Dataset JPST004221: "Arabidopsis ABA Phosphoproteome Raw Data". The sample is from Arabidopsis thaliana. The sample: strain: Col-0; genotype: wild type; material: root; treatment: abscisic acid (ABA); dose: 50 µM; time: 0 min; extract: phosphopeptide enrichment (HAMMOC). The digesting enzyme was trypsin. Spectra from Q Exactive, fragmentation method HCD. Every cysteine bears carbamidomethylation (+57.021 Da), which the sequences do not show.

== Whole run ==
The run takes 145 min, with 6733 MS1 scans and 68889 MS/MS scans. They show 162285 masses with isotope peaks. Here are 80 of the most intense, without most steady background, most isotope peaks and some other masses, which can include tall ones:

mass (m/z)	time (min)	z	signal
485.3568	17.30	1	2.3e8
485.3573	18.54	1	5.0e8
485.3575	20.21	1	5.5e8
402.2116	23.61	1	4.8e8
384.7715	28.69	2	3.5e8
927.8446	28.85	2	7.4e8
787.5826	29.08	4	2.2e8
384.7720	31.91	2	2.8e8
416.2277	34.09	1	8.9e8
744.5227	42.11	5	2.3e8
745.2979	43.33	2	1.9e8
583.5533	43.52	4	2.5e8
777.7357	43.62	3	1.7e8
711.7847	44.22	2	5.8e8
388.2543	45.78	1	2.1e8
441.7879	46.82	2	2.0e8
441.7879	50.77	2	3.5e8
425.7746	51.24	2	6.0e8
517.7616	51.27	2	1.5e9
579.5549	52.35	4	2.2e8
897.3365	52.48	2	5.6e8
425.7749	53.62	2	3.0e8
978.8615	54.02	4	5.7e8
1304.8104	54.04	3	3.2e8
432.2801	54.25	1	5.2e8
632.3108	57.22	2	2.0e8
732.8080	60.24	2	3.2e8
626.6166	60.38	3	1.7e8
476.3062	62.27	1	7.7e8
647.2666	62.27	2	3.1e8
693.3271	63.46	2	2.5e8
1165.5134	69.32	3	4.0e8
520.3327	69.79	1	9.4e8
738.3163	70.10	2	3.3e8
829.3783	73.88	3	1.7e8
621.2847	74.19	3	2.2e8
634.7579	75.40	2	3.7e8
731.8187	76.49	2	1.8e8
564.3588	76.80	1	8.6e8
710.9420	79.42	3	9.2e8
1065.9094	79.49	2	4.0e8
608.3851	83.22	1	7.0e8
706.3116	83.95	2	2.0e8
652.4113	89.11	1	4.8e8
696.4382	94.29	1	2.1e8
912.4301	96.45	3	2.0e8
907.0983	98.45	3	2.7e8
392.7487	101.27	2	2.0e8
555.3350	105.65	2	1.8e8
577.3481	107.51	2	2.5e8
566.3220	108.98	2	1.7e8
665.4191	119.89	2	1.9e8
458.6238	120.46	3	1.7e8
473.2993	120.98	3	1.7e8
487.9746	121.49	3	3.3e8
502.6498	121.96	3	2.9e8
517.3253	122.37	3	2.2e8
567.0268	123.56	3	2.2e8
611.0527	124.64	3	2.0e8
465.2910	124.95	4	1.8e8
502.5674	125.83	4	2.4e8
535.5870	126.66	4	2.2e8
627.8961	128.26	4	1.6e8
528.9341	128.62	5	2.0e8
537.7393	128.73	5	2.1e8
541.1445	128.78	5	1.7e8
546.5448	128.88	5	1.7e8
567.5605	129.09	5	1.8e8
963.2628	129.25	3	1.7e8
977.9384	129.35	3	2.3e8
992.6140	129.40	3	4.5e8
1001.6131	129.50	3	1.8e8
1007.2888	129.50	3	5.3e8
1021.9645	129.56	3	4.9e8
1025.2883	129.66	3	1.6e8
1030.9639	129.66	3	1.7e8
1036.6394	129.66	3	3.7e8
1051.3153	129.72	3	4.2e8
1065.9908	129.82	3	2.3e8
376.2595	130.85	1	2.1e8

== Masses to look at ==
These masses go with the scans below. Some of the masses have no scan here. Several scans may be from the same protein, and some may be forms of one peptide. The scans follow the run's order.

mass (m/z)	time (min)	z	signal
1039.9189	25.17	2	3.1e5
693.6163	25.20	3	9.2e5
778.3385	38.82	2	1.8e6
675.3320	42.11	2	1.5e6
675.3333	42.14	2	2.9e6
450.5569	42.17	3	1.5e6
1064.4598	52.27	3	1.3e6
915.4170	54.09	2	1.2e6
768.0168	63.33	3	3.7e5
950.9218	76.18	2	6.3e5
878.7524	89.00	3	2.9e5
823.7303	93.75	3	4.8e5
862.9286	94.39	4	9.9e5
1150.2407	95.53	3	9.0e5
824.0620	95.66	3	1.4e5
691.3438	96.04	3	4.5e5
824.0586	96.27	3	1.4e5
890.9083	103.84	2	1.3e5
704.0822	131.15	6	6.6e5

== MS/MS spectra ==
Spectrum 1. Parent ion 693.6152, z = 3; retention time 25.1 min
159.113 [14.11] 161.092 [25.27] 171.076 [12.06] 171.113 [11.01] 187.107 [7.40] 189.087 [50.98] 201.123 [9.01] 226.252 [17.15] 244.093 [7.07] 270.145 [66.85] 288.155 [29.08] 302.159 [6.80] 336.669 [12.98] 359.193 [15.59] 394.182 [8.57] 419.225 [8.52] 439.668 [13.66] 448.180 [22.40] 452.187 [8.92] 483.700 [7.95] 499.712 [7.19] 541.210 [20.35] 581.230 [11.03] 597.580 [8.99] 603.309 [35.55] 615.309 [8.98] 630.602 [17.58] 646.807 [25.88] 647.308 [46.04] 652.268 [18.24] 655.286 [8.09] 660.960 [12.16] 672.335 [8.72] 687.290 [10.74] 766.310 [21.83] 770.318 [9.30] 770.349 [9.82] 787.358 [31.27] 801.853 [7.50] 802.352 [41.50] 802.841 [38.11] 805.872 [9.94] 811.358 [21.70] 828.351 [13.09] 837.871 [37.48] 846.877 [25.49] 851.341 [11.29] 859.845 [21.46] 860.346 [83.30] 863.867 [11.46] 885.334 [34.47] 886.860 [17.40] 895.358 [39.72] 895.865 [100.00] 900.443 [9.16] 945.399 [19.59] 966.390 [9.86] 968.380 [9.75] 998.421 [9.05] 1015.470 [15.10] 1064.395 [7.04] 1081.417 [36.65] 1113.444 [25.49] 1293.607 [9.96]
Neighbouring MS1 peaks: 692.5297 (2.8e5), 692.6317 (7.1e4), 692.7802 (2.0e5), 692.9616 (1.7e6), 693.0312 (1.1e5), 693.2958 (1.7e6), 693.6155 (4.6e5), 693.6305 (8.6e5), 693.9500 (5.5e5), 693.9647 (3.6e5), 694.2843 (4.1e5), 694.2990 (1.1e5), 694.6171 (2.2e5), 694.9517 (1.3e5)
Possible peptides:
  ANHEEANEADLDS[+79.9663]PSGSQK, probability 0.99
Ion assignments: {"895.358": "b8+", "1081.417": "b10+", "603.309": "y6+", "885.334": "y8+", "787.358": "y8-H3PO4+", "1113.444": "y10+", "448.180": "b8++", "766.310": "b7+", "541.210": "b10++", "652.268": "b6+", "1015.470": "y10-H3PO4+", "439.668": "b8-NH3++", "336.669": "y7-H3PO4++", "660.960": "precursor-H3PO4+++", "581.230": "b5+", "966.390": "b9+", "900.443": "y9-H3PO4+", "998.421": "y9+", "452.187": "b4+", "672.335": "y7-H3PO4+", "394.182": "y8-H3PO4++", "419.225": "y4+", "483.700": "b9++", "499.712": "y9++", "1064.395": "b10-NH3+", "302.159": "y6++"}

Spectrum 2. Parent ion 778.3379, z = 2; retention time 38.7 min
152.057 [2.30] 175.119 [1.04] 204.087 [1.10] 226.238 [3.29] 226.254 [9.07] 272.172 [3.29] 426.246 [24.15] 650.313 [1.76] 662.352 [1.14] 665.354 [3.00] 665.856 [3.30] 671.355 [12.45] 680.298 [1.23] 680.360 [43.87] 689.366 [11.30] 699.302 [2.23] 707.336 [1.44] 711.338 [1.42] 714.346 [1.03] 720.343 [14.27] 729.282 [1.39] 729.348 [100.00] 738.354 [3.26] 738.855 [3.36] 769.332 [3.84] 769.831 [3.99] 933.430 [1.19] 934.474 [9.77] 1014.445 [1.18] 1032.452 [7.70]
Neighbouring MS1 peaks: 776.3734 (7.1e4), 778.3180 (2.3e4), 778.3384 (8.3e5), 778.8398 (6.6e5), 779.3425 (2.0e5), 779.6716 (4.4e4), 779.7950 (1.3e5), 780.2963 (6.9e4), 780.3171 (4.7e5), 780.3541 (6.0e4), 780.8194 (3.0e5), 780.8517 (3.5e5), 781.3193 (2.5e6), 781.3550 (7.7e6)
Possible peptides:
  TGPS[+79.9663]LSRPSS[+79.9663]PGPR, probability 0.45
  TGPSLS[+79.9663]RPSS[+79.9663]PGPR, probability 0.35
Ion assignments under the best match: {"729.348": "precursor-H3PO4++", "426.246": "y4+", "1032.452": "b10-H3PO4+", "769.831": "precursor-NH3++", "769.332": "precursor-H2O++", "272.172": "y2+", "699.302": "y12++", "650.313": "y12-H3PO4++", "933.430": "y8+", "175.119": "y1+"}

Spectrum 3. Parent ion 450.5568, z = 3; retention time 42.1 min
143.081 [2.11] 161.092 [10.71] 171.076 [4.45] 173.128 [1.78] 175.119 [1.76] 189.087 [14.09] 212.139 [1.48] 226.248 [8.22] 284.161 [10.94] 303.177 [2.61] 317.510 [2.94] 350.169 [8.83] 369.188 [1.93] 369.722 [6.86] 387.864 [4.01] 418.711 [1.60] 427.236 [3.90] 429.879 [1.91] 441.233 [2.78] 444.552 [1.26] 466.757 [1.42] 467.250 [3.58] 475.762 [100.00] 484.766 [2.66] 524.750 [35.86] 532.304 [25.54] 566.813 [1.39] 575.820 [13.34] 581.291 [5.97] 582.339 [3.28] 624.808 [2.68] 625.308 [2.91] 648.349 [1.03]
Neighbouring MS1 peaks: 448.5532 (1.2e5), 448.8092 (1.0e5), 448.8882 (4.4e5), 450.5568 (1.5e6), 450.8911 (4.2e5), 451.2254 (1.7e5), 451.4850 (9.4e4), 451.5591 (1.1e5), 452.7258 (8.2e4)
Possible peptides:
  TSLPDRPIS[+79.9663]AGR, probability 0.99
Ion assignments: {"475.762": "y9-H3PO4++", "524.750": "y9++", "532.304": "y10-H3PO4++", "189.087": "b2+", "575.820": "y11-H3PO4++", "284.161": "b3-H2O+", "161.092": "a2+", "350.169": "y9+++", "369.722": "y7-H3PO4++", "581.291": "y10++", "171.076": "b2-H2O+", "387.864": "y10+++", "427.236": "y8-H3PO4++", "582.339": "y6-H3PO4+", "625.308": "y11++ iso1", "624.808": "y11++", "303.177": "y3+", "369.188": "internal PDR", "175.119": "y1+", "418.711": "y7++", "444.552": "precursor-H2O+++"}

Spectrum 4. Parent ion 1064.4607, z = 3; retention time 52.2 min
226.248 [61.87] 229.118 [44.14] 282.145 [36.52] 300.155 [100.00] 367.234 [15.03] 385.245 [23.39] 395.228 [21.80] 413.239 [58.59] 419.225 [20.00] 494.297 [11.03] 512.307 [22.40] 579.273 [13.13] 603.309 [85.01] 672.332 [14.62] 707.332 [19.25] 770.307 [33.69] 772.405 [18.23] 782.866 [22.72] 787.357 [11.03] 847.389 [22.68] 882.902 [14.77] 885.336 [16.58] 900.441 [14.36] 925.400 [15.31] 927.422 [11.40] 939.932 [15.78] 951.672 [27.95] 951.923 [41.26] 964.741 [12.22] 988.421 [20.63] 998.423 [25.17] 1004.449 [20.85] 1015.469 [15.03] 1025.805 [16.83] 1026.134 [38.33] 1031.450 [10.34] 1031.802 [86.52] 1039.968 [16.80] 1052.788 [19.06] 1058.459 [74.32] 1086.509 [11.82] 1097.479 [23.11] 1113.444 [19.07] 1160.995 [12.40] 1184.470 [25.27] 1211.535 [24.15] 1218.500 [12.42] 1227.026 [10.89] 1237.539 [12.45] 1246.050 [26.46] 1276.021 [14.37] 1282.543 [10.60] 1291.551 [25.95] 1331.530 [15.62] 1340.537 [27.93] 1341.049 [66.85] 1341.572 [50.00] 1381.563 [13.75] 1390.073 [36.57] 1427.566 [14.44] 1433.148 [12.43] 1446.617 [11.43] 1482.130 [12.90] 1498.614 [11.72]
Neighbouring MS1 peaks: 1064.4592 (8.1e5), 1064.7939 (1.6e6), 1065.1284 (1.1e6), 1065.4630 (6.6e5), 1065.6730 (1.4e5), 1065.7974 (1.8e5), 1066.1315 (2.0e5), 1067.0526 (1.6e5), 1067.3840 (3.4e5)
Compared with scan 1, this peptide measures about 1112.54 Da heavier. Shared peaks include that scan's y4+, y6+, y8+, y9+ and y10+. Shifted by that mass, divided by the ion's charge: scan 1's b8++ to 1004.449 (b18++ here), b9++ to 1039.968 (b19++ here), b10++ to 1097.479 (b20++ here).
Possible peptides:
  EVALVEDDNKANHEEANEADLDS[+79.9663]PSGSQK, probability 0.98
Ion assignments: {"300.155": "b3+", "1031.802": "precursor-H3PO4+++", "603.309": "y6+", "1058.459": "precursor-H2O+++", "1341.049": "y24++ iso1", "413.239": "b4+", "229.118": "b2+", "1390.073": "y25++", "282.145": "b3-H2O+", "770.307": "y7+", "1340.537": "y24++", "1246.050": "b23-H3PO4++", "1291.551": "y24-H3PO4++", "998.423": "y9+", "1211.535": "b22++", "385.245": "a4+", "1097.479": "b20++", "782.866": "b14++", "847.389": "b15++", "512.307": "b5+", "395.228": "b4-H2O+", "1004.449": "b18++", "988.421": "y27+++", "419.225": "y4+", "1113.444": "y10+", "1039.968": "b19++", "885.336": "y8+", "939.932": "b17++", "1331.530": "y24-H2O++", "1015.469": "y10-H3PO4+", "882.902": "b16++", "672.332": "y7-H3PO4+", "1427.566": "y13+", "1276.021": "y23++", "900.441": "y9-H3PO4+", "1381.563": "y25-NH3++", "1482.130": "y27++", "1433.148": "y27-H3PO4++", "1218.500": "y22++", "1160.995": "y21++", "964.741": "y26+++", "1086.509": "y11-H3PO4+", "1498.614": "y14+", "1446.617": "y26++", "494.297": "b5-H2O+", "787.357": "y8-H3PO4+", "1227.026": "y23-H3PO4++", "1031.450": "b19-NH3++"}

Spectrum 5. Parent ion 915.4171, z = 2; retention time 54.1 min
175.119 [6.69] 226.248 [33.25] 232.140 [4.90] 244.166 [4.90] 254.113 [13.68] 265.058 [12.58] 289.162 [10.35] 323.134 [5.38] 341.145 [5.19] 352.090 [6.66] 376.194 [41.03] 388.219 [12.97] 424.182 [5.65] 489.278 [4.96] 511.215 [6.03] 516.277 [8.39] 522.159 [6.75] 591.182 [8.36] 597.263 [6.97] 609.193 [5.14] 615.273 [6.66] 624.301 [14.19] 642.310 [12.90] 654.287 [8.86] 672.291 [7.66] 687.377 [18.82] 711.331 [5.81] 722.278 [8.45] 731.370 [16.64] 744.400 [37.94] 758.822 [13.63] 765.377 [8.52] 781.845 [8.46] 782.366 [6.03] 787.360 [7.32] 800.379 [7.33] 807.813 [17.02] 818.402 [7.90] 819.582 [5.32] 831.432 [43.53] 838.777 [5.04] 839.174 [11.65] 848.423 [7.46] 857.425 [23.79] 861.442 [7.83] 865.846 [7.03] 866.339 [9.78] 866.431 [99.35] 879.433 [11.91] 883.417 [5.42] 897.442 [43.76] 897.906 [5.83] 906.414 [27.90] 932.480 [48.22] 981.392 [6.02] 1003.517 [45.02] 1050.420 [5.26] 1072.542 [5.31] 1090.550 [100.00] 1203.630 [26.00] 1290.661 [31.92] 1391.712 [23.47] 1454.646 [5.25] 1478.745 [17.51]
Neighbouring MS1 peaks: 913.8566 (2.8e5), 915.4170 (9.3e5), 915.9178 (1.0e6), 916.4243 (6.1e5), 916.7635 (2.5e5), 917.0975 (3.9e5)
Possible peptides:
  S[+79.9663]PSSTSLSATSGPTISGGR, probability 0.95
Ion assignments: {"1090.550": "y12+", "866.431": "precursor-H3PO4++", "932.480": "y10+", "1003.517": "y11+", "831.432": "y9+", "376.194": "y4+", "744.400": "y8+", "1290.661": "y14+", "906.414": "precursor-H2O++", "1203.630": "y13+", "1391.712": "y15+", "687.377": "y7+", "1478.745": "y16+", "731.370": "y16-NH3++", "254.113": "b3-H3PO4+", "642.310": "b7-H3PO4+", "265.058": "b2+", "289.162": "y3+", "722.278": "b7-H2O+", "800.379": "b9-H3PO4+", "522.159": "b5-H2O+", "175.119": "y1+", "352.090": "b3+", "981.392": "b10-H2O+", "1072.542": "y12-H2O+", "1454.646": "b15+", "341.145": "b4-H3PO4+", "609.193": "b6-H2O+", "489.278": "y5+", "232.140": "y2+"}

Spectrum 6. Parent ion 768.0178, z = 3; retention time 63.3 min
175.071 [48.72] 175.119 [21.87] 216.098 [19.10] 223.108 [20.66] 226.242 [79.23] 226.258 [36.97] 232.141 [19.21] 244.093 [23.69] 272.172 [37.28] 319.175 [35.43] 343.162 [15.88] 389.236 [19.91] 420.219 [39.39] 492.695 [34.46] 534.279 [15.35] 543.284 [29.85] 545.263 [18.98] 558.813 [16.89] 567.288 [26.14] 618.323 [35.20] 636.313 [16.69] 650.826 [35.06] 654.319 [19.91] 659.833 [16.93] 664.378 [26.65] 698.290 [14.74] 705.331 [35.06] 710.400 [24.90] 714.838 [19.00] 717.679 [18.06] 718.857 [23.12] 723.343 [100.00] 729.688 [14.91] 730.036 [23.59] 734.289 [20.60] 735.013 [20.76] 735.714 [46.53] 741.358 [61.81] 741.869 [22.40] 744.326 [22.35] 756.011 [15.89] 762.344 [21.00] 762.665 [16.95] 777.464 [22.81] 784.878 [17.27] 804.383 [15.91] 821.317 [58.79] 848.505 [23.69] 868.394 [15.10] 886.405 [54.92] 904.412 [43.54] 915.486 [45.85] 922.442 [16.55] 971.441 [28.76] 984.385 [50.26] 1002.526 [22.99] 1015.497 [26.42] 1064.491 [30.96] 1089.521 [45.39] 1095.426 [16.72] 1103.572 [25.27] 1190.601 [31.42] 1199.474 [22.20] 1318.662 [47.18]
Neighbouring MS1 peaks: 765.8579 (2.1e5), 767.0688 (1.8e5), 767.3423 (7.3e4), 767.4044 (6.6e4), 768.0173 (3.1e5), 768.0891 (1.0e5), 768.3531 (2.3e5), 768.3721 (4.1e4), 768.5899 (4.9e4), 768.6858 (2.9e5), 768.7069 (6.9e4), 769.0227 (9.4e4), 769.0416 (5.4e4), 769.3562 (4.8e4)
Possible peptides:
  SSSVTRPSISTSQYSS[+79.9663]FTSGR, probability 0.95
Ion assignments: {"723.343": "y7-H3PO4+", "741.358": "b14++", "821.317": "y7+", "886.405": "y8-H3PO4+", "984.385": "y8+", "175.071": "b2+", "1318.662": "b13+", "915.486": "b9+", "420.219": "y4+", "319.175": "y3+", "618.323": "b6+", "650.826": "b13-H2O++", "492.695": "y8++", "1190.601": "b12+", "1064.491": "y19++", "543.284": "b11-H2O++", "971.441": "y17++", "1015.497": "y19-H3PO4++", "567.288": "y5+", "1103.572": "b11+", "244.093": "b3-H2O+", "1002.526": "b10+", "1199.474": "y10+", "175.119": "y1+", "762.344": "precursor-NH3+++", "734.289": "y6+", "232.141": "y2+", "216.098": "internal SQ", "784.878": "b15++", "659.833": "b13++", "1095.426": "y9-NH3+", "636.313": "y6-H3PO4+", "922.442": "y17-H3PO4++", "343.162": "b4-H2O+"}

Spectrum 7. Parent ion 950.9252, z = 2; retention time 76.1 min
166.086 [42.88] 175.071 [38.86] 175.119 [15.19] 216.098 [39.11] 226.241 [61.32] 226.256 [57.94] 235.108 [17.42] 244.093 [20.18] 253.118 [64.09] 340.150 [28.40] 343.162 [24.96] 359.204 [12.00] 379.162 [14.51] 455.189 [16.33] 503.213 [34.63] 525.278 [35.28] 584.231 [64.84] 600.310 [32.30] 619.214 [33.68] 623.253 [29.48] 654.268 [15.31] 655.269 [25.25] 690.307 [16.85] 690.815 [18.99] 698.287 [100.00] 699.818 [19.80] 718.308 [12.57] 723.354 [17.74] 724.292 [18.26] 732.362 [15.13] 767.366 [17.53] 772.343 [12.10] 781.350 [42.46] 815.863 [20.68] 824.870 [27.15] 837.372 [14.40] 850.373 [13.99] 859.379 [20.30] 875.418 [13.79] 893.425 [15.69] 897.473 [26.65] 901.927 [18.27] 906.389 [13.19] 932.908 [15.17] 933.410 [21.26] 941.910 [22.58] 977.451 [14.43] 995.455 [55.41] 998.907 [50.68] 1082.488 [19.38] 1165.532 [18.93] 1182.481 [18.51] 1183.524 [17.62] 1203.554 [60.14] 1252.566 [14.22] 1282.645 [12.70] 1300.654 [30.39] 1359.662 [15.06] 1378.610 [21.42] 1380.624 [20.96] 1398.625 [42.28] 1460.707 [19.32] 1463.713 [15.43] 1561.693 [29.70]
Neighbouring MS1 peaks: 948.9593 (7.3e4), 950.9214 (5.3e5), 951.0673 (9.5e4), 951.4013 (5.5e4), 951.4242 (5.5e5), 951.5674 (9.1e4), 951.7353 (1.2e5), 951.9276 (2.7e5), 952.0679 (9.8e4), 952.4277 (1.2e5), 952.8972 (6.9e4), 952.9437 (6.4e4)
Possible peptides:
  SSS[+79.9663]VTRPSISTSQYSSF, probability 0.75
  SS[+79.9663]SVTRPSISTSQYSSF, probability 0.20
Ion assignments under the best match: {"698.287": "b6+", "253.118": "y2+", "1203.554": "y11+", "995.455": "b9+", "166.086": "y1+", "781.350": "b14++", "1398.625": "b13+", "216.098": "internal SQ", "175.071": "b2+", "503.213": "y4+", "600.310": "b6-H3PO4+", "1300.654": "b13-H3PO4+", "1561.693": "b14+", "340.150": "y3+", "824.870": "b15++", "897.473": "b9-H3PO4+", "343.162": "b4-H3PO4+", "941.910": "precursor-H2O++", "1380.624": "b13-H2O+", "815.863": "b15-H2O++", "859.379": "b16-H2O++", "244.093": "b3-H3PO4+", "699.818": "b13++", "1082.488": "b10+", "1460.707": "y13+", "690.815": "b13-H2O++", "1165.532": "b11-H2O+", "901.927": "precursor-H3PO4++", "235.108": "y2-H2O+", "1463.713": "b14-H3PO4+", "732.362": "b14-H3PO4++", "1359.662": "y12+", "379.162": "internal SQY", "977.451": "b9-H2O+", "1252.566": "b12-H2O+", "906.389": "y8+", "718.308": "y6+", "772.343": "b14-H2O++"}

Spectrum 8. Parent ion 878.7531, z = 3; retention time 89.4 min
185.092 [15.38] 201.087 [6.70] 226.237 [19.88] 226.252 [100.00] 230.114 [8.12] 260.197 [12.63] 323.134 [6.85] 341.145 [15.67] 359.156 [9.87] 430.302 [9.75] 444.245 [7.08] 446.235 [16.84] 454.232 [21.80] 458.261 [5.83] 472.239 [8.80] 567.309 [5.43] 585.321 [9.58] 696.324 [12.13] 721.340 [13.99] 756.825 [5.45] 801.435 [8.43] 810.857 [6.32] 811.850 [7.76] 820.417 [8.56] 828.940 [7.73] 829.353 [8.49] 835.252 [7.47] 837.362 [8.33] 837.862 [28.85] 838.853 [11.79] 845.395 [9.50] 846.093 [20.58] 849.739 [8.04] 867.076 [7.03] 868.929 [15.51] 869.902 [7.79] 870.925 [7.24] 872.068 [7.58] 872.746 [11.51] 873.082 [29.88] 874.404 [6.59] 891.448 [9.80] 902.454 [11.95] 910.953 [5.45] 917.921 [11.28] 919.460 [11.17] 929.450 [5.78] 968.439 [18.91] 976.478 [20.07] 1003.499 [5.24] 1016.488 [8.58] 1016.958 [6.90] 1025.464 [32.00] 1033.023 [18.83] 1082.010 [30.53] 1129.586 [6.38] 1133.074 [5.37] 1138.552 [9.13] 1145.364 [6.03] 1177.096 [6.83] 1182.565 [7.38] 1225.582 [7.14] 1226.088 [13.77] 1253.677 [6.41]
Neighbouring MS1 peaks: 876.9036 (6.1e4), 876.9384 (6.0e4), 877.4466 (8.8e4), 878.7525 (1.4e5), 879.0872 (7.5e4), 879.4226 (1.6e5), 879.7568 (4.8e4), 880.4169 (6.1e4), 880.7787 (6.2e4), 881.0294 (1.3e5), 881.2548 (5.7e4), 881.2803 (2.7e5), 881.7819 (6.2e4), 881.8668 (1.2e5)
Possible peptides:
  SPSSILNTSS[+79.9663]ASVSSYIRPSSPSSR, probability 0.20
  SPSSILNTSSASVSS[+79.9663]YIRPSSPSSR, probability 0.15
  SPSSILNTSSASVS[+79.9663]SYIRPSSPSSR, probability 0.15
  SPSSILNTSSAS[+79.9663]VSSYIRPSSPSSR, probability 0.15
Ion assignments under the best match: {"1025.464": "y19++", "1082.010": "y20++", "873.082": "precursor-NH3+++", "454.232": "b5-H2O+", "846.093": "precursor-H3PO4+++", "976.478": "y19-H3PO4++", "968.439": "y18++", "1033.023": "y20-H3PO4++", "446.235": "y4+", "341.145": "b4-H2O+", "868.929": "y17-H3PO4++", "185.092": "b2+", "1226.088": "y23++ iso1", "872.746": "precursor-H2O+++", "917.921": "y17++", "919.460": "y18-H3PO4++", "359.156": "b4+", "585.321": "b6+", "1138.552": "y21++", "472.239": "b5+", "849.739": "y24+++", "1225.582": "y23++", "444.245": "a5+", "1016.958": "y19-NH3++", "874.404": "y16++", "567.309": "b6-H2O+", "1133.074": "y22-H3PO4++"}

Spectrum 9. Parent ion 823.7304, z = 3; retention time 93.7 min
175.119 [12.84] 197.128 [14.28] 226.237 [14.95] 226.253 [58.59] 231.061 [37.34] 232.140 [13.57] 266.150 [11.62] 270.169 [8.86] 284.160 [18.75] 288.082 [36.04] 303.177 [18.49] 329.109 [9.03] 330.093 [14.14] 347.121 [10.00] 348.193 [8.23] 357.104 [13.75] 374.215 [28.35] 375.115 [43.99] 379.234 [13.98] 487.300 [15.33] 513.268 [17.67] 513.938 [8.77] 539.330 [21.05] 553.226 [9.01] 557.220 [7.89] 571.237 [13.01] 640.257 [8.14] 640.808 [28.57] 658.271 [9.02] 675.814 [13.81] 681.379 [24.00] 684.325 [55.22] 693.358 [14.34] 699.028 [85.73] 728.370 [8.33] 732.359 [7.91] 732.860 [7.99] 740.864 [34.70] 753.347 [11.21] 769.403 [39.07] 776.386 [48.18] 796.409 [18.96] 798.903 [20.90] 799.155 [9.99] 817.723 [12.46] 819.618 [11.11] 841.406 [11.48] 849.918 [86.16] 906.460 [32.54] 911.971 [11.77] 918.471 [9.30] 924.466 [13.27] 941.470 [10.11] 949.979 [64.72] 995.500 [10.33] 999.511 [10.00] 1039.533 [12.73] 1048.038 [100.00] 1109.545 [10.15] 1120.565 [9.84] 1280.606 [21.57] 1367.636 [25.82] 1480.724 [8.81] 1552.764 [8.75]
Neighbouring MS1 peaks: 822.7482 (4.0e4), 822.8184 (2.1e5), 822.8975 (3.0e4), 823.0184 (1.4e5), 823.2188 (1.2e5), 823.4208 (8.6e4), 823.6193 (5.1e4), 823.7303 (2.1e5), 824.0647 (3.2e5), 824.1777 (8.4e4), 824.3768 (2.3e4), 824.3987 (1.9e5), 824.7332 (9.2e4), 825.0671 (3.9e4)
Possible peptides:
  DDGSPVSIFALSGNNAQDGHLAAGR, probability 0.99
Ion assignments: {"1048.038": "y21++", "849.918": "y17++", "949.979": "y19++", "684.325": "y14++", "776.386": "y16++", "375.115": "b4+", "231.061": "b2+", "288.082": "b3+", "740.864": "y15++", "906.460": "y18++", "640.808": "y13++", "374.215": "y4+", "1367.636": "y14+", "681.379": "y7+", "1280.606": "y13+", "796.409": "y8+", "284.160": "internal SPV", "303.177": "y3+", "487.300": "y5+", "197.128": "internal PV", "675.814": "y14-NH3++", "357.104": "b4-H2O+", "232.140": "y2+", "924.466": "y9+", "571.237": "b6+", "175.119": "y1+", "1039.533": "y21-NH3++", "817.723": "precursor-H2O+++", "266.150": "internal SPV-H2O", "841.406": "y17-NH3++", "753.347": "b8-H2O+", "995.500": "y10+", "1109.545": "y11+", "941.470": "y19-NH3++", "347.121": "a4+", "999.511": "y20++", "658.271": "b7+", "553.226": "b6-H2O+", "1480.724": "y15+", "348.193": "internal SIF", "640.257": "b7-H2O+", "732.860": "y15-NH3++ iso1", "732.359": "y15-NH3++"}

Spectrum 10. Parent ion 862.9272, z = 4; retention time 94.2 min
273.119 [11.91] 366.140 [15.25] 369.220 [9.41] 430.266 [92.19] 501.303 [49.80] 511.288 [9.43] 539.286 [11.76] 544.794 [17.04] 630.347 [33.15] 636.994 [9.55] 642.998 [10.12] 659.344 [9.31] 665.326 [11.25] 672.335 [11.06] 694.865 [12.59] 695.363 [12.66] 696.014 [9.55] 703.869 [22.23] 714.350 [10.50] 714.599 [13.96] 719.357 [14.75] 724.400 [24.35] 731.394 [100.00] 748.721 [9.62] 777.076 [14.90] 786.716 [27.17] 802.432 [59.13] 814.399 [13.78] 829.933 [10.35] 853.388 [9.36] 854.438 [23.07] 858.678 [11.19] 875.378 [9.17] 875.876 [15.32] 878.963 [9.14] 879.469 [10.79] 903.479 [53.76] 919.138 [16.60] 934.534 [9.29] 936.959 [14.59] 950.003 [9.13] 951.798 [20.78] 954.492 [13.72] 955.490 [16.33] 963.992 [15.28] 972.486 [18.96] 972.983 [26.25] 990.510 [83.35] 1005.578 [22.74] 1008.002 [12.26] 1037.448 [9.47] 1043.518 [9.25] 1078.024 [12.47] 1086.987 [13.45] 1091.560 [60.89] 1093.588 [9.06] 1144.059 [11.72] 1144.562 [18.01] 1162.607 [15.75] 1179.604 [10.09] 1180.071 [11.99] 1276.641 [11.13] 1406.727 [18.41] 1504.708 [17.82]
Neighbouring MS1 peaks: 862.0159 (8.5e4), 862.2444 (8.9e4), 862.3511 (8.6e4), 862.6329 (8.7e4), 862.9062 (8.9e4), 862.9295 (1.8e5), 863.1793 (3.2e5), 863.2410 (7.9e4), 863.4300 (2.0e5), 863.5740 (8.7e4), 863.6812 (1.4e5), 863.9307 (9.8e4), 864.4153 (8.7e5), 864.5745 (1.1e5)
Possible peptides:
  GKPLEQAPLASSS[+79.9663]SAPSLAAAASNATSTATEAPSVK, probability 0.30
  GKPLEQAPLAS[+79.9663]SSSAPSLAAAASNATSTATEAPSVK, probability 0.30
  GKPLEQAPLASS[+79.9663]SSAPSLAAAASNATSTATEAPSVK, probability 0.25
  GKPLEQAPLASSSS[+79.9663]APSLAAAASNATSTATEAPSVK, probability 0.10
Ion assignments under the best match: {"731.394": "y7+", "430.266": "y4+", "990.510": "y10+", "1091.560": "y11+", "802.432": "y8+", "903.479": "y9+", "501.303": "y5+", "630.347": "y6+", "972.983": "b20++ iso1", "724.400": "b7+", "1005.578": "b10+", "703.869": "b15-H3PO4++", "972.486": "b20++", "1406.727": "b15-H3PO4+", "1144.562": "b24++ iso1", "1504.708": "b15+", "1162.607": "y12+", "963.992": "y21-H2O++", "936.959": "b19++", "1078.024": "b23-H2O++", "1008.002": "b21++", "273.119": "internal ASN", "539.286": "internal PLEQA", "1144.059": "b24++", "858.678": "precursor-NH3++++", "1276.641": "y13+", "511.288": "internal PSLAAA", "934.534": "b9+", "1043.518": "b22++"}

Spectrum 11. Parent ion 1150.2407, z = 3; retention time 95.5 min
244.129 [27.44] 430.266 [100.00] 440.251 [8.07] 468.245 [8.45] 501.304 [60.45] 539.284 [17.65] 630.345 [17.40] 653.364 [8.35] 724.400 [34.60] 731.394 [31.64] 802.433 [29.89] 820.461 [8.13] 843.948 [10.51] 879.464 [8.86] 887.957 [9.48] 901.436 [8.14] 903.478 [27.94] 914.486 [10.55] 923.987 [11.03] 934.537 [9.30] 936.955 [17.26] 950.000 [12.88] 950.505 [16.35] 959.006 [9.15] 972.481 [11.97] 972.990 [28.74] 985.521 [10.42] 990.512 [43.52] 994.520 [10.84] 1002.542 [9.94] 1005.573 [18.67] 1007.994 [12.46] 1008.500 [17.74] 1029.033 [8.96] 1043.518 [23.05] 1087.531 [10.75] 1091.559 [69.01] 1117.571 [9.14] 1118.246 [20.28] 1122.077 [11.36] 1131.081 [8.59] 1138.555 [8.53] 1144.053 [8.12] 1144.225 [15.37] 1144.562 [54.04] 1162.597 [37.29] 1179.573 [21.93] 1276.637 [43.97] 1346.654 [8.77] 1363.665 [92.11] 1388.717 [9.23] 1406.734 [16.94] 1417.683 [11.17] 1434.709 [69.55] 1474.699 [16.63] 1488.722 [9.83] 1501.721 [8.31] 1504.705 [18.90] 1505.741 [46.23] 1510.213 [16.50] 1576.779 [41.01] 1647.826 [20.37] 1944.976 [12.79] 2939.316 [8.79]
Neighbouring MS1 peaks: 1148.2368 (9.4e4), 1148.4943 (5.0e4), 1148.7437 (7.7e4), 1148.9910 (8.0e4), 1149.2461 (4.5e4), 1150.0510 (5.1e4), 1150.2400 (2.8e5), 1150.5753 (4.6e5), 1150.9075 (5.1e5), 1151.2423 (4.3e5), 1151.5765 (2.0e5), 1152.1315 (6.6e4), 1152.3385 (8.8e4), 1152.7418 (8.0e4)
Possible peptides:
  GKPLEQAPLAS[+79.9663]SSSAPSLAAAASNATSTATEAPSVK, probability 0.35
  GKPLEQAPLASS[+79.9663]SSAPSLAAAASNATSTATEAPSVK, probability 0.20
  GKPLEQAPLASSS[+79.9663]SAPSLAAAASNATSTATEAPSVK, probability 0.20
  GKPLEQAPLASSSS[+79.9663]APSLAAAASNATSTATEAPSVK, probability 0.15
Ion assignments under the best match: {"430.266": "y4+", "1363.665": "y14+", "1434.709": "y15+", "1091.559": "y11+", "501.304": "y5+", "1144.562": "precursor-NH3+++", "1505.741": "y16+", "1276.637": "y13+", "990.512": "y10+", "1576.779": "y17+", "1162.597": "y12+", "724.400": "b7+", "731.394": "y7+", "802.433": "y8+", "972.990": "y21++", "903.478": "y9+", "1043.518": "b22++", "1179.573": "b25++", "1647.826": "y18+", "1504.705": "b15+", "1005.573": "b10+", "1008.500": "b21++ iso1", "539.284": "internal PLEQA", "630.345": "y6+", "936.955": "b19++", "1406.734": "b15-H3PO4+", "1474.699": "b31++", "1510.213": "b32++", "1144.225": "precursor-H2O+++", "1944.976": "y21+", "1007.994": "b21++", "972.481": "b20++", "1417.683": "y15-NH3+", "994.520": "b22-H3PO4++", "1488.722": "y16-NH3+", "934.537": "b9+", "959.006": "b21-H3PO4++", "1117.571": "precursor-H3PO4+++", "468.245": "internal PLEQ", "653.364": "b6+", "901.436": "b18++", "1144.053": "b24++", "440.251": "internal PSLAA"}

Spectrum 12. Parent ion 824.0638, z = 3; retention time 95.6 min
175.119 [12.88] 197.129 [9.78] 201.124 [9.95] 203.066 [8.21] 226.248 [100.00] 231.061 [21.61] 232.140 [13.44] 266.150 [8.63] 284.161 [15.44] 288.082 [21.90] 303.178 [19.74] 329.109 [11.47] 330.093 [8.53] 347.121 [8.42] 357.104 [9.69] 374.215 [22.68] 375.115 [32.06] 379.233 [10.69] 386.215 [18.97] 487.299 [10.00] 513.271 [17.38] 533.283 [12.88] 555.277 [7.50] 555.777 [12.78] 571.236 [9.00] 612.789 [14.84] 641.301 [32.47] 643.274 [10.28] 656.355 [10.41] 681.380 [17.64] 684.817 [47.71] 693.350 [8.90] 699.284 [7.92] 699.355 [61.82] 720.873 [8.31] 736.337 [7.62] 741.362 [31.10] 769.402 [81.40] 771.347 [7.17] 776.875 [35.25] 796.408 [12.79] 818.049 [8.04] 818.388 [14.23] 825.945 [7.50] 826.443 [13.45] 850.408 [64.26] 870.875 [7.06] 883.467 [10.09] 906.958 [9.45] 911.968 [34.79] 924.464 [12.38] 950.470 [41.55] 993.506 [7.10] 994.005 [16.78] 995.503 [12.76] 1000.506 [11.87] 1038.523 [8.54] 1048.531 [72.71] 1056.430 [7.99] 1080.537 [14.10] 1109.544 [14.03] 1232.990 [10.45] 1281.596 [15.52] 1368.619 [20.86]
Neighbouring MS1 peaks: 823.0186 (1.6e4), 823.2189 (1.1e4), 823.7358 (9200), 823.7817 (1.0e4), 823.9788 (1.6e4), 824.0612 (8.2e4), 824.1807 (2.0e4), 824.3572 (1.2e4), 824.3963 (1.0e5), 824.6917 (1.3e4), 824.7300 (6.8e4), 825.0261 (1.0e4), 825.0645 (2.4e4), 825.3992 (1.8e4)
Relative to scan 9, the neutral mass is about 1.00 Da heavier. Recurring here: scan 9's y3+, y4+, y5+, y7+, y8+, y9+, y10+ and y11+. Shifted by that mass, divided by the ion's charge: that scan's y13+ to 1281.596, y13++ to 641.301, y14+ to 1368.619, y14++ to 684.817, y15++ to 741.362.
Possible peptides:
  DDGSPVSIFALSGN[+0.9840]NAQDGHLAAGR, probability 0.98
Ion assignments: {"1048.531": "y21++", "850.408": "y17++", "684.817": "y14++", "950.470": "y19++", "776.875": "y16++", "641.301": "y13++", "375.115": "b4+", "741.362": "y15++", "374.215": "y4+", "288.082": "b3+", "231.061": "b2+", "1368.619": "y14+", "303.178": "y3+", "681.380": "y7+", "1281.596": "y13+", "284.161": "internal SPV", "612.789": "y12++", "818.388": "precursor-NH3+++", "1109.544": "y11+", "232.140": "y2+", "175.119": "y1+", "796.408": "y8+", "995.503": "y10+", "924.464": "y9+", "487.299": "y5+", "201.124": "internal SI", "197.129": "internal PV", "357.104": "b4-H2O+", "906.958": "y18++", "571.236": "b6+", "266.150": "internal SPV-H2O", "347.121": "a4+", "203.066": "a2+", "818.049": "precursor-H2O+++", "555.277": "y11++", "771.347": "b8+"}

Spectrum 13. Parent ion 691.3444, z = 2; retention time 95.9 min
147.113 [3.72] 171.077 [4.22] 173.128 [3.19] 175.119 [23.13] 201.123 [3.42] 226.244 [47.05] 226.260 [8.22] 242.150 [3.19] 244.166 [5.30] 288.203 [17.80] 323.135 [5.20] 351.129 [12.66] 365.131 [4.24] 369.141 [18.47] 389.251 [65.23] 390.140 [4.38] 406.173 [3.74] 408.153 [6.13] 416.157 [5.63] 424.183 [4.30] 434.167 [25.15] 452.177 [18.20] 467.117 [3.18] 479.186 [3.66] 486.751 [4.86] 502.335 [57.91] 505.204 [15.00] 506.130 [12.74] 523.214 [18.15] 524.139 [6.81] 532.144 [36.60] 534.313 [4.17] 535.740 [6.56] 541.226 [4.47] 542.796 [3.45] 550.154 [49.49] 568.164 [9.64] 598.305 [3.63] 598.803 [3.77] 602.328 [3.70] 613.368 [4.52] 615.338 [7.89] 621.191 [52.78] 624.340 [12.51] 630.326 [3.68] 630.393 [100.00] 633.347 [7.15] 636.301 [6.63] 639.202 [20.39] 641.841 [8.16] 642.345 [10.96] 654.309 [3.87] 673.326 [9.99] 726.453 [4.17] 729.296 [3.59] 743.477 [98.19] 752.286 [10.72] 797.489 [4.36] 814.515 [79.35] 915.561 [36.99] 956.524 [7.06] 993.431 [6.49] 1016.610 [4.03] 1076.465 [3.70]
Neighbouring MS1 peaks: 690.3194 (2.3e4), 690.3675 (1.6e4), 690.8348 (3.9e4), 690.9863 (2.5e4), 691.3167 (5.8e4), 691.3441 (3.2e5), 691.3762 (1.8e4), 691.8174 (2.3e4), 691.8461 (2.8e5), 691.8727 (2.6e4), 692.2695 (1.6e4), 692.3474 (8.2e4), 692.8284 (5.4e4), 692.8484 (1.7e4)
Possible peptides:
  [-17.0265]-QS[+79.9663]STTALQITLR, probability 0.60
  [-17.0265]-QSS[+79.9663]TTALQITLR, probability 0.25
Ion assignments under the best match: {"630.393": "y5+", "743.477": "y6+", "814.515": "y7+", "389.251": "y3+", "502.335": "y4+", "621.191": "b6-H2O+", "550.154": "b5-H2O+", "915.561": "y8+", "175.119": "y1+", "639.202": "b6+", "369.141": "b4-H3PO4+", "288.203": "y2+", "642.345": "precursor-H3PO4++", "752.286": "b7+", "568.164": "b5+", "993.431": "b9+", "613.368": "y5-NH3+", "541.226": "b6-H3PO4+", "797.489": "y7-NH3+", "726.453": "y6-NH3+", "1016.610": "y9+", "654.309": "b7-H3PO4+", "1076.465": "b10-H2O+", "242.150": "internal LQ", "467.117": "b4+"}

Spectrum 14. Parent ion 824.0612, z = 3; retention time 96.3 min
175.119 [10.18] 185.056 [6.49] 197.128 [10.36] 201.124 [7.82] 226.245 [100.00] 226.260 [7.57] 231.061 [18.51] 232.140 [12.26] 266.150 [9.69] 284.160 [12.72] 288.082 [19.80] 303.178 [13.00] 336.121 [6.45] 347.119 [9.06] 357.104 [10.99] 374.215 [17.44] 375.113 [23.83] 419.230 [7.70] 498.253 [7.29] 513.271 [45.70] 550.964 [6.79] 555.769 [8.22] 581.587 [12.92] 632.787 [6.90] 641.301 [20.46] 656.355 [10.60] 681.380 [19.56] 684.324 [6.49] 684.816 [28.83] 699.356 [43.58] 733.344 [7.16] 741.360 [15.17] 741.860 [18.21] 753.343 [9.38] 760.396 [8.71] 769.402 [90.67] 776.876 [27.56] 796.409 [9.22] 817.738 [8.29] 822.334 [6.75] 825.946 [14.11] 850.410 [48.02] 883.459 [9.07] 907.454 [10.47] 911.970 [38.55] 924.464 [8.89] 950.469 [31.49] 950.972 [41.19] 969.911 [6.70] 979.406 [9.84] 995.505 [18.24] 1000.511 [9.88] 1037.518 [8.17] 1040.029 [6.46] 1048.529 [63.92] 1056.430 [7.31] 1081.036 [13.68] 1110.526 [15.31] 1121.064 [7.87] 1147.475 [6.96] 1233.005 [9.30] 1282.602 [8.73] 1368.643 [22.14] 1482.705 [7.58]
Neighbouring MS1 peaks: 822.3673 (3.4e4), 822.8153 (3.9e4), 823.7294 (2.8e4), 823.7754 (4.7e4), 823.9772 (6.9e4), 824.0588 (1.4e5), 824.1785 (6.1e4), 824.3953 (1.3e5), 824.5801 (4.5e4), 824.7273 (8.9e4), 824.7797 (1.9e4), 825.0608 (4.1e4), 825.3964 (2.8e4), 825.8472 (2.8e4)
The same precursor as scan 12. A modification may sit on another residue here, which would move the fragments between the two sites. Recurring here: that scan's y10+, y13++, y14++, y15++, y16++, y17++, y19++ and y21++.
Possible peptides:
  DDGSPVSIFALSGNN[+0.9840]AQDGHLAAGR, probability 0.99
Ion assignments: {"1048.529": "y21++", "850.410": "y17++", "950.972": "y19++ iso1", "950.469": "y19++", "684.816": "y14++", "776.876": "y16++", "375.113": "b4+", "641.301": "y13++", "288.082": "b3+", "681.380": "y7+", "231.061": "b2+", "995.505": "y10+", "741.860": "y15++ iso1", "374.215": "y4+", "1110.526": "y11+", "741.360": "y15++", "303.178": "y3+", "284.160": "internal SPV", "232.140": "y2+", "357.104": "b4-H2O+", "197.128": "internal PV", "175.119": "y1+", "266.150": "internal SPV-H2O", "753.343": "b8-H2O+", "796.409": "y8+", "347.119": "a4+", "924.464": "y9+", "555.769": "y11++", "201.124": "internal SI", "419.230": "internal SIFA", "498.253": "y10++", "632.787": "y13-NH3++"}

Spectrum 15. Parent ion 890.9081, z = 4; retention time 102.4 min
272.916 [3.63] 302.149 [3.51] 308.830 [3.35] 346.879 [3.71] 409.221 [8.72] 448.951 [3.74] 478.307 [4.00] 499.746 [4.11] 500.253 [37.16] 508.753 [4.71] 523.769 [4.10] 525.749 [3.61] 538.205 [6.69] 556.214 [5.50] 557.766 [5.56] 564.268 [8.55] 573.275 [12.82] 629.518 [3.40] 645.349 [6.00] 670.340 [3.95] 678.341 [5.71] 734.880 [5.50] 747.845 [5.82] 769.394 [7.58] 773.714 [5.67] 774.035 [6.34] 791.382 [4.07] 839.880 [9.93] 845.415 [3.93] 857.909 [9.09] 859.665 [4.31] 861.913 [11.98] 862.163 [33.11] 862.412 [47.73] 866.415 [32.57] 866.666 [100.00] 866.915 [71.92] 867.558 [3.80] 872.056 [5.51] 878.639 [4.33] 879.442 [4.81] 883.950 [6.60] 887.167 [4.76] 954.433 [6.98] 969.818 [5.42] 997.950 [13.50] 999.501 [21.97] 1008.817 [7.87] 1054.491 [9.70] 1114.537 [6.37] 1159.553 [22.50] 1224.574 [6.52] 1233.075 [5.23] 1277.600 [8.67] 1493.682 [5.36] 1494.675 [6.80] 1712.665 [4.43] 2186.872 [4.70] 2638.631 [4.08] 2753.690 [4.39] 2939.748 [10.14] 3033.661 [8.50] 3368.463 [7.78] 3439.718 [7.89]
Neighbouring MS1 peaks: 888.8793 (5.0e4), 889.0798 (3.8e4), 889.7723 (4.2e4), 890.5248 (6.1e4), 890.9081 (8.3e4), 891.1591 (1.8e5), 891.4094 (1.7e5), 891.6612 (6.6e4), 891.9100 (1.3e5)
Possible peptides:
  S[+79.9663]SFHDPILHEPLLSTQGQSEYDPEQHVSFR, probability 0.55
  SS[+79.9663]FHDPILHEPLLSTQGQSEYDPEQHVSFR, probability 0.35
Ion assignments under the best match: {"866.666": "precursor-H3PO4++++ iso1", "866.915": "precursor-H3PO4++++ iso2", "500.253": "y8++", "866.415": "precursor-H3PO4++++", "1159.553": "y20++", "999.501": "y8+", "997.950": "y17++", "573.275": "b10-H3PO4++", "839.880": "y14++", "1054.491": "y18++", "409.221": "y3+", "1277.600": "y10+", "3368.463": "b29-H2O+", "954.433": "y16++", "1494.675": "y12+ iso1", "1114.537": "y9+", "645.349": "y5+", "678.341": "b12-H3PO4++", "557.766": "y9++", "556.214": "b5-H3PO4+", "734.880": "b13-H3PO4++", "969.818": "y25+++", "1493.682": "y12+", "879.442": "b8-H3PO4+", "508.753": "b9-H3PO4++"}

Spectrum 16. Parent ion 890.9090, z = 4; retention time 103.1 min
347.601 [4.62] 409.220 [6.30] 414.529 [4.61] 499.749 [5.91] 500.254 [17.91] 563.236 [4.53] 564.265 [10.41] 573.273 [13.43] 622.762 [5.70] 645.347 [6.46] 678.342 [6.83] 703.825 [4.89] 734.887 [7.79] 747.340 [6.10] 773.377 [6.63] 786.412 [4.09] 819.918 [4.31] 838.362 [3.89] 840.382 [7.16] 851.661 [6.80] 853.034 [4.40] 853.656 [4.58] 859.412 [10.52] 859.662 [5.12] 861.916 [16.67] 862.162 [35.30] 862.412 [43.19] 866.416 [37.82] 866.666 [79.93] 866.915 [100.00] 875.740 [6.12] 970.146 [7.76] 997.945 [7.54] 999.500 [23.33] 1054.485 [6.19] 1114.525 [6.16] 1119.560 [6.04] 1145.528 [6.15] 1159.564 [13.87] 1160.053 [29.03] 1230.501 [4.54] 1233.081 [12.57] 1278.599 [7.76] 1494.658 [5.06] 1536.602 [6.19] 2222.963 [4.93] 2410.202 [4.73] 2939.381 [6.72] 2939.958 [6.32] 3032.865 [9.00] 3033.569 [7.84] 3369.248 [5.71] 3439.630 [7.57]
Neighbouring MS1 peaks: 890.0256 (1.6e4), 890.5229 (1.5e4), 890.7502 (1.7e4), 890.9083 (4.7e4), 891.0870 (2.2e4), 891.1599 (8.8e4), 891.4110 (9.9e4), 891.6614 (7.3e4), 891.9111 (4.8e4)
Possible peptides:
  S[+79.9663]SFHDPILHEPLLSTQGQSEYDPEQHVSFR, probability 0.45
  SS[+79.9663]FHDPILHEPLLSTQGQSEYDPEQHVSFR, probability 0.40
Ion assignments under the best match: {"866.915": "precursor-H3PO4++++ iso2", "866.666": "precursor-H3PO4++++ iso1", "866.416": "precursor-H3PO4++++", "999.500": "y8+", "500.254": "y8++", "1159.564": "y20++", "573.273": "b10-H3PO4++", "734.887": "b13-H3PO4++", "997.945": "y17++", "678.342": "b12-H3PO4++", "773.377": "y20+++", "645.347": "y5+", "409.220": "y3+", "1054.485": "y18++", "1114.525": "y9+", "1145.528": "b10-H3PO4+", "747.340": "y12++", "703.825": "y11++"}

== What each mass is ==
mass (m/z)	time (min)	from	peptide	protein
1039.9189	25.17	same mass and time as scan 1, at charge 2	ANHEEANEADLDS[+79.9663]PSGSQK	At3g28050
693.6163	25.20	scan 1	ANHEEANEADLDS[+79.9663]PSGSQK	At3g28050
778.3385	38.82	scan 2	TGPS[+79.9663]LSRPSS[+79.9663]PGPR (only a guess)	Uncharacterized protein (A0A5S9XA81), if the peptide is right
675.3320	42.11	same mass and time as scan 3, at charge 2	TSLPDRPIS[+79.9663]AGR	Uncharacterized protein (A0A5S9XA81)
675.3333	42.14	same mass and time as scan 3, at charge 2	TSLPDRPIS[+79.9663]AGR	Uncharacterized protein (A0A5S9XA81)
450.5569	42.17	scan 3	TSLPDRPIS[+79.9663]AGR	Uncharacterized protein (A0A5S9XA81)
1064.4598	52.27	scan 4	EVALVEDDNKANHEEANEADLDS[+79.9663]PSGSQK	At3g28050
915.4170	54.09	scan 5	S[+79.9663]PSSTSLSATSGPTISGGR	Uncharacterized protein (A0A5S9XA81)
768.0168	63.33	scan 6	SSSVTRPSISTSQYSS[+79.9663]FTSGR	Uncharacterized protein (A0A5S9XA81)
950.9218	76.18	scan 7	SSS[+79.9663]VTRPSISTSQYSSF (site uncertain)	Uncharacterized protein (A0A5S9XA81)
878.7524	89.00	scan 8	SPSSILNTSS[+79.9663]ASVSSYIRPSSPSSR (only a guess)	Uncharacterized protein (A0A5S9XA81), if the peptide is right
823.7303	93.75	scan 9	DDGSPVSIFALSGNNAQDGHLAAGR	CTEXP
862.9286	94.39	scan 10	GKPLEQAPLASSS[+79.9663]SAPSLAAAASNATSTATEAPSVK (site uncertain)	CTEXP
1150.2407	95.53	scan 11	GKPLEQAPLAS[+79.9663]SSSAPSLAAAASNATSTATEAPSVK (site uncertain)	CTEXP
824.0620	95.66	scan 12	DDGSPVSIFALSGN[+0.9840]NAQDGHLAAGR	CTEXP
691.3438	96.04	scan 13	[-17.0265]-QS[+79.9663]STTALQITLR (site uncertain)	NHX3
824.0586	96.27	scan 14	DDGSPVSIFALSGNN[+0.9840]AQDGHLAAGR	CTEXP
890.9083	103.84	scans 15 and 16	S[+79.9663]SFHDPILHEPLLSTQGQSEYDPEQHVSFR (site uncertain)	NHX3
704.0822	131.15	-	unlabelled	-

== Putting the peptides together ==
- Scans 1 and 4: 2 peptides of WAT1-related protein At3g28050 (At3g28050, Q94JU2). These scans cover residues 326-354 of its 367 residues.
- Scans 3, 5, 6 and 7: 4 peptides of Uncharacterized protein (C24_LOCUS11992, A0A5S9XA81). These scans cover residues 156-176, 278-296 and 340-351 of its 569 residues. Scans 2 and 8 may belong here too.
- Scans 9, 10, 11, 12 and 14: 2 peptides of Kinase family with ARM repeat domain-containing protein (CTEXP, F4II29). These scans cover residues 43-67 and 592-627 of its 798 residues.
- Scans 13, 15 and 16: 2 peptides of Sodium/hydrogen exchanger 3 (NHX3, Q84WG1). These scans cover residues 451-492 of its 503 residues.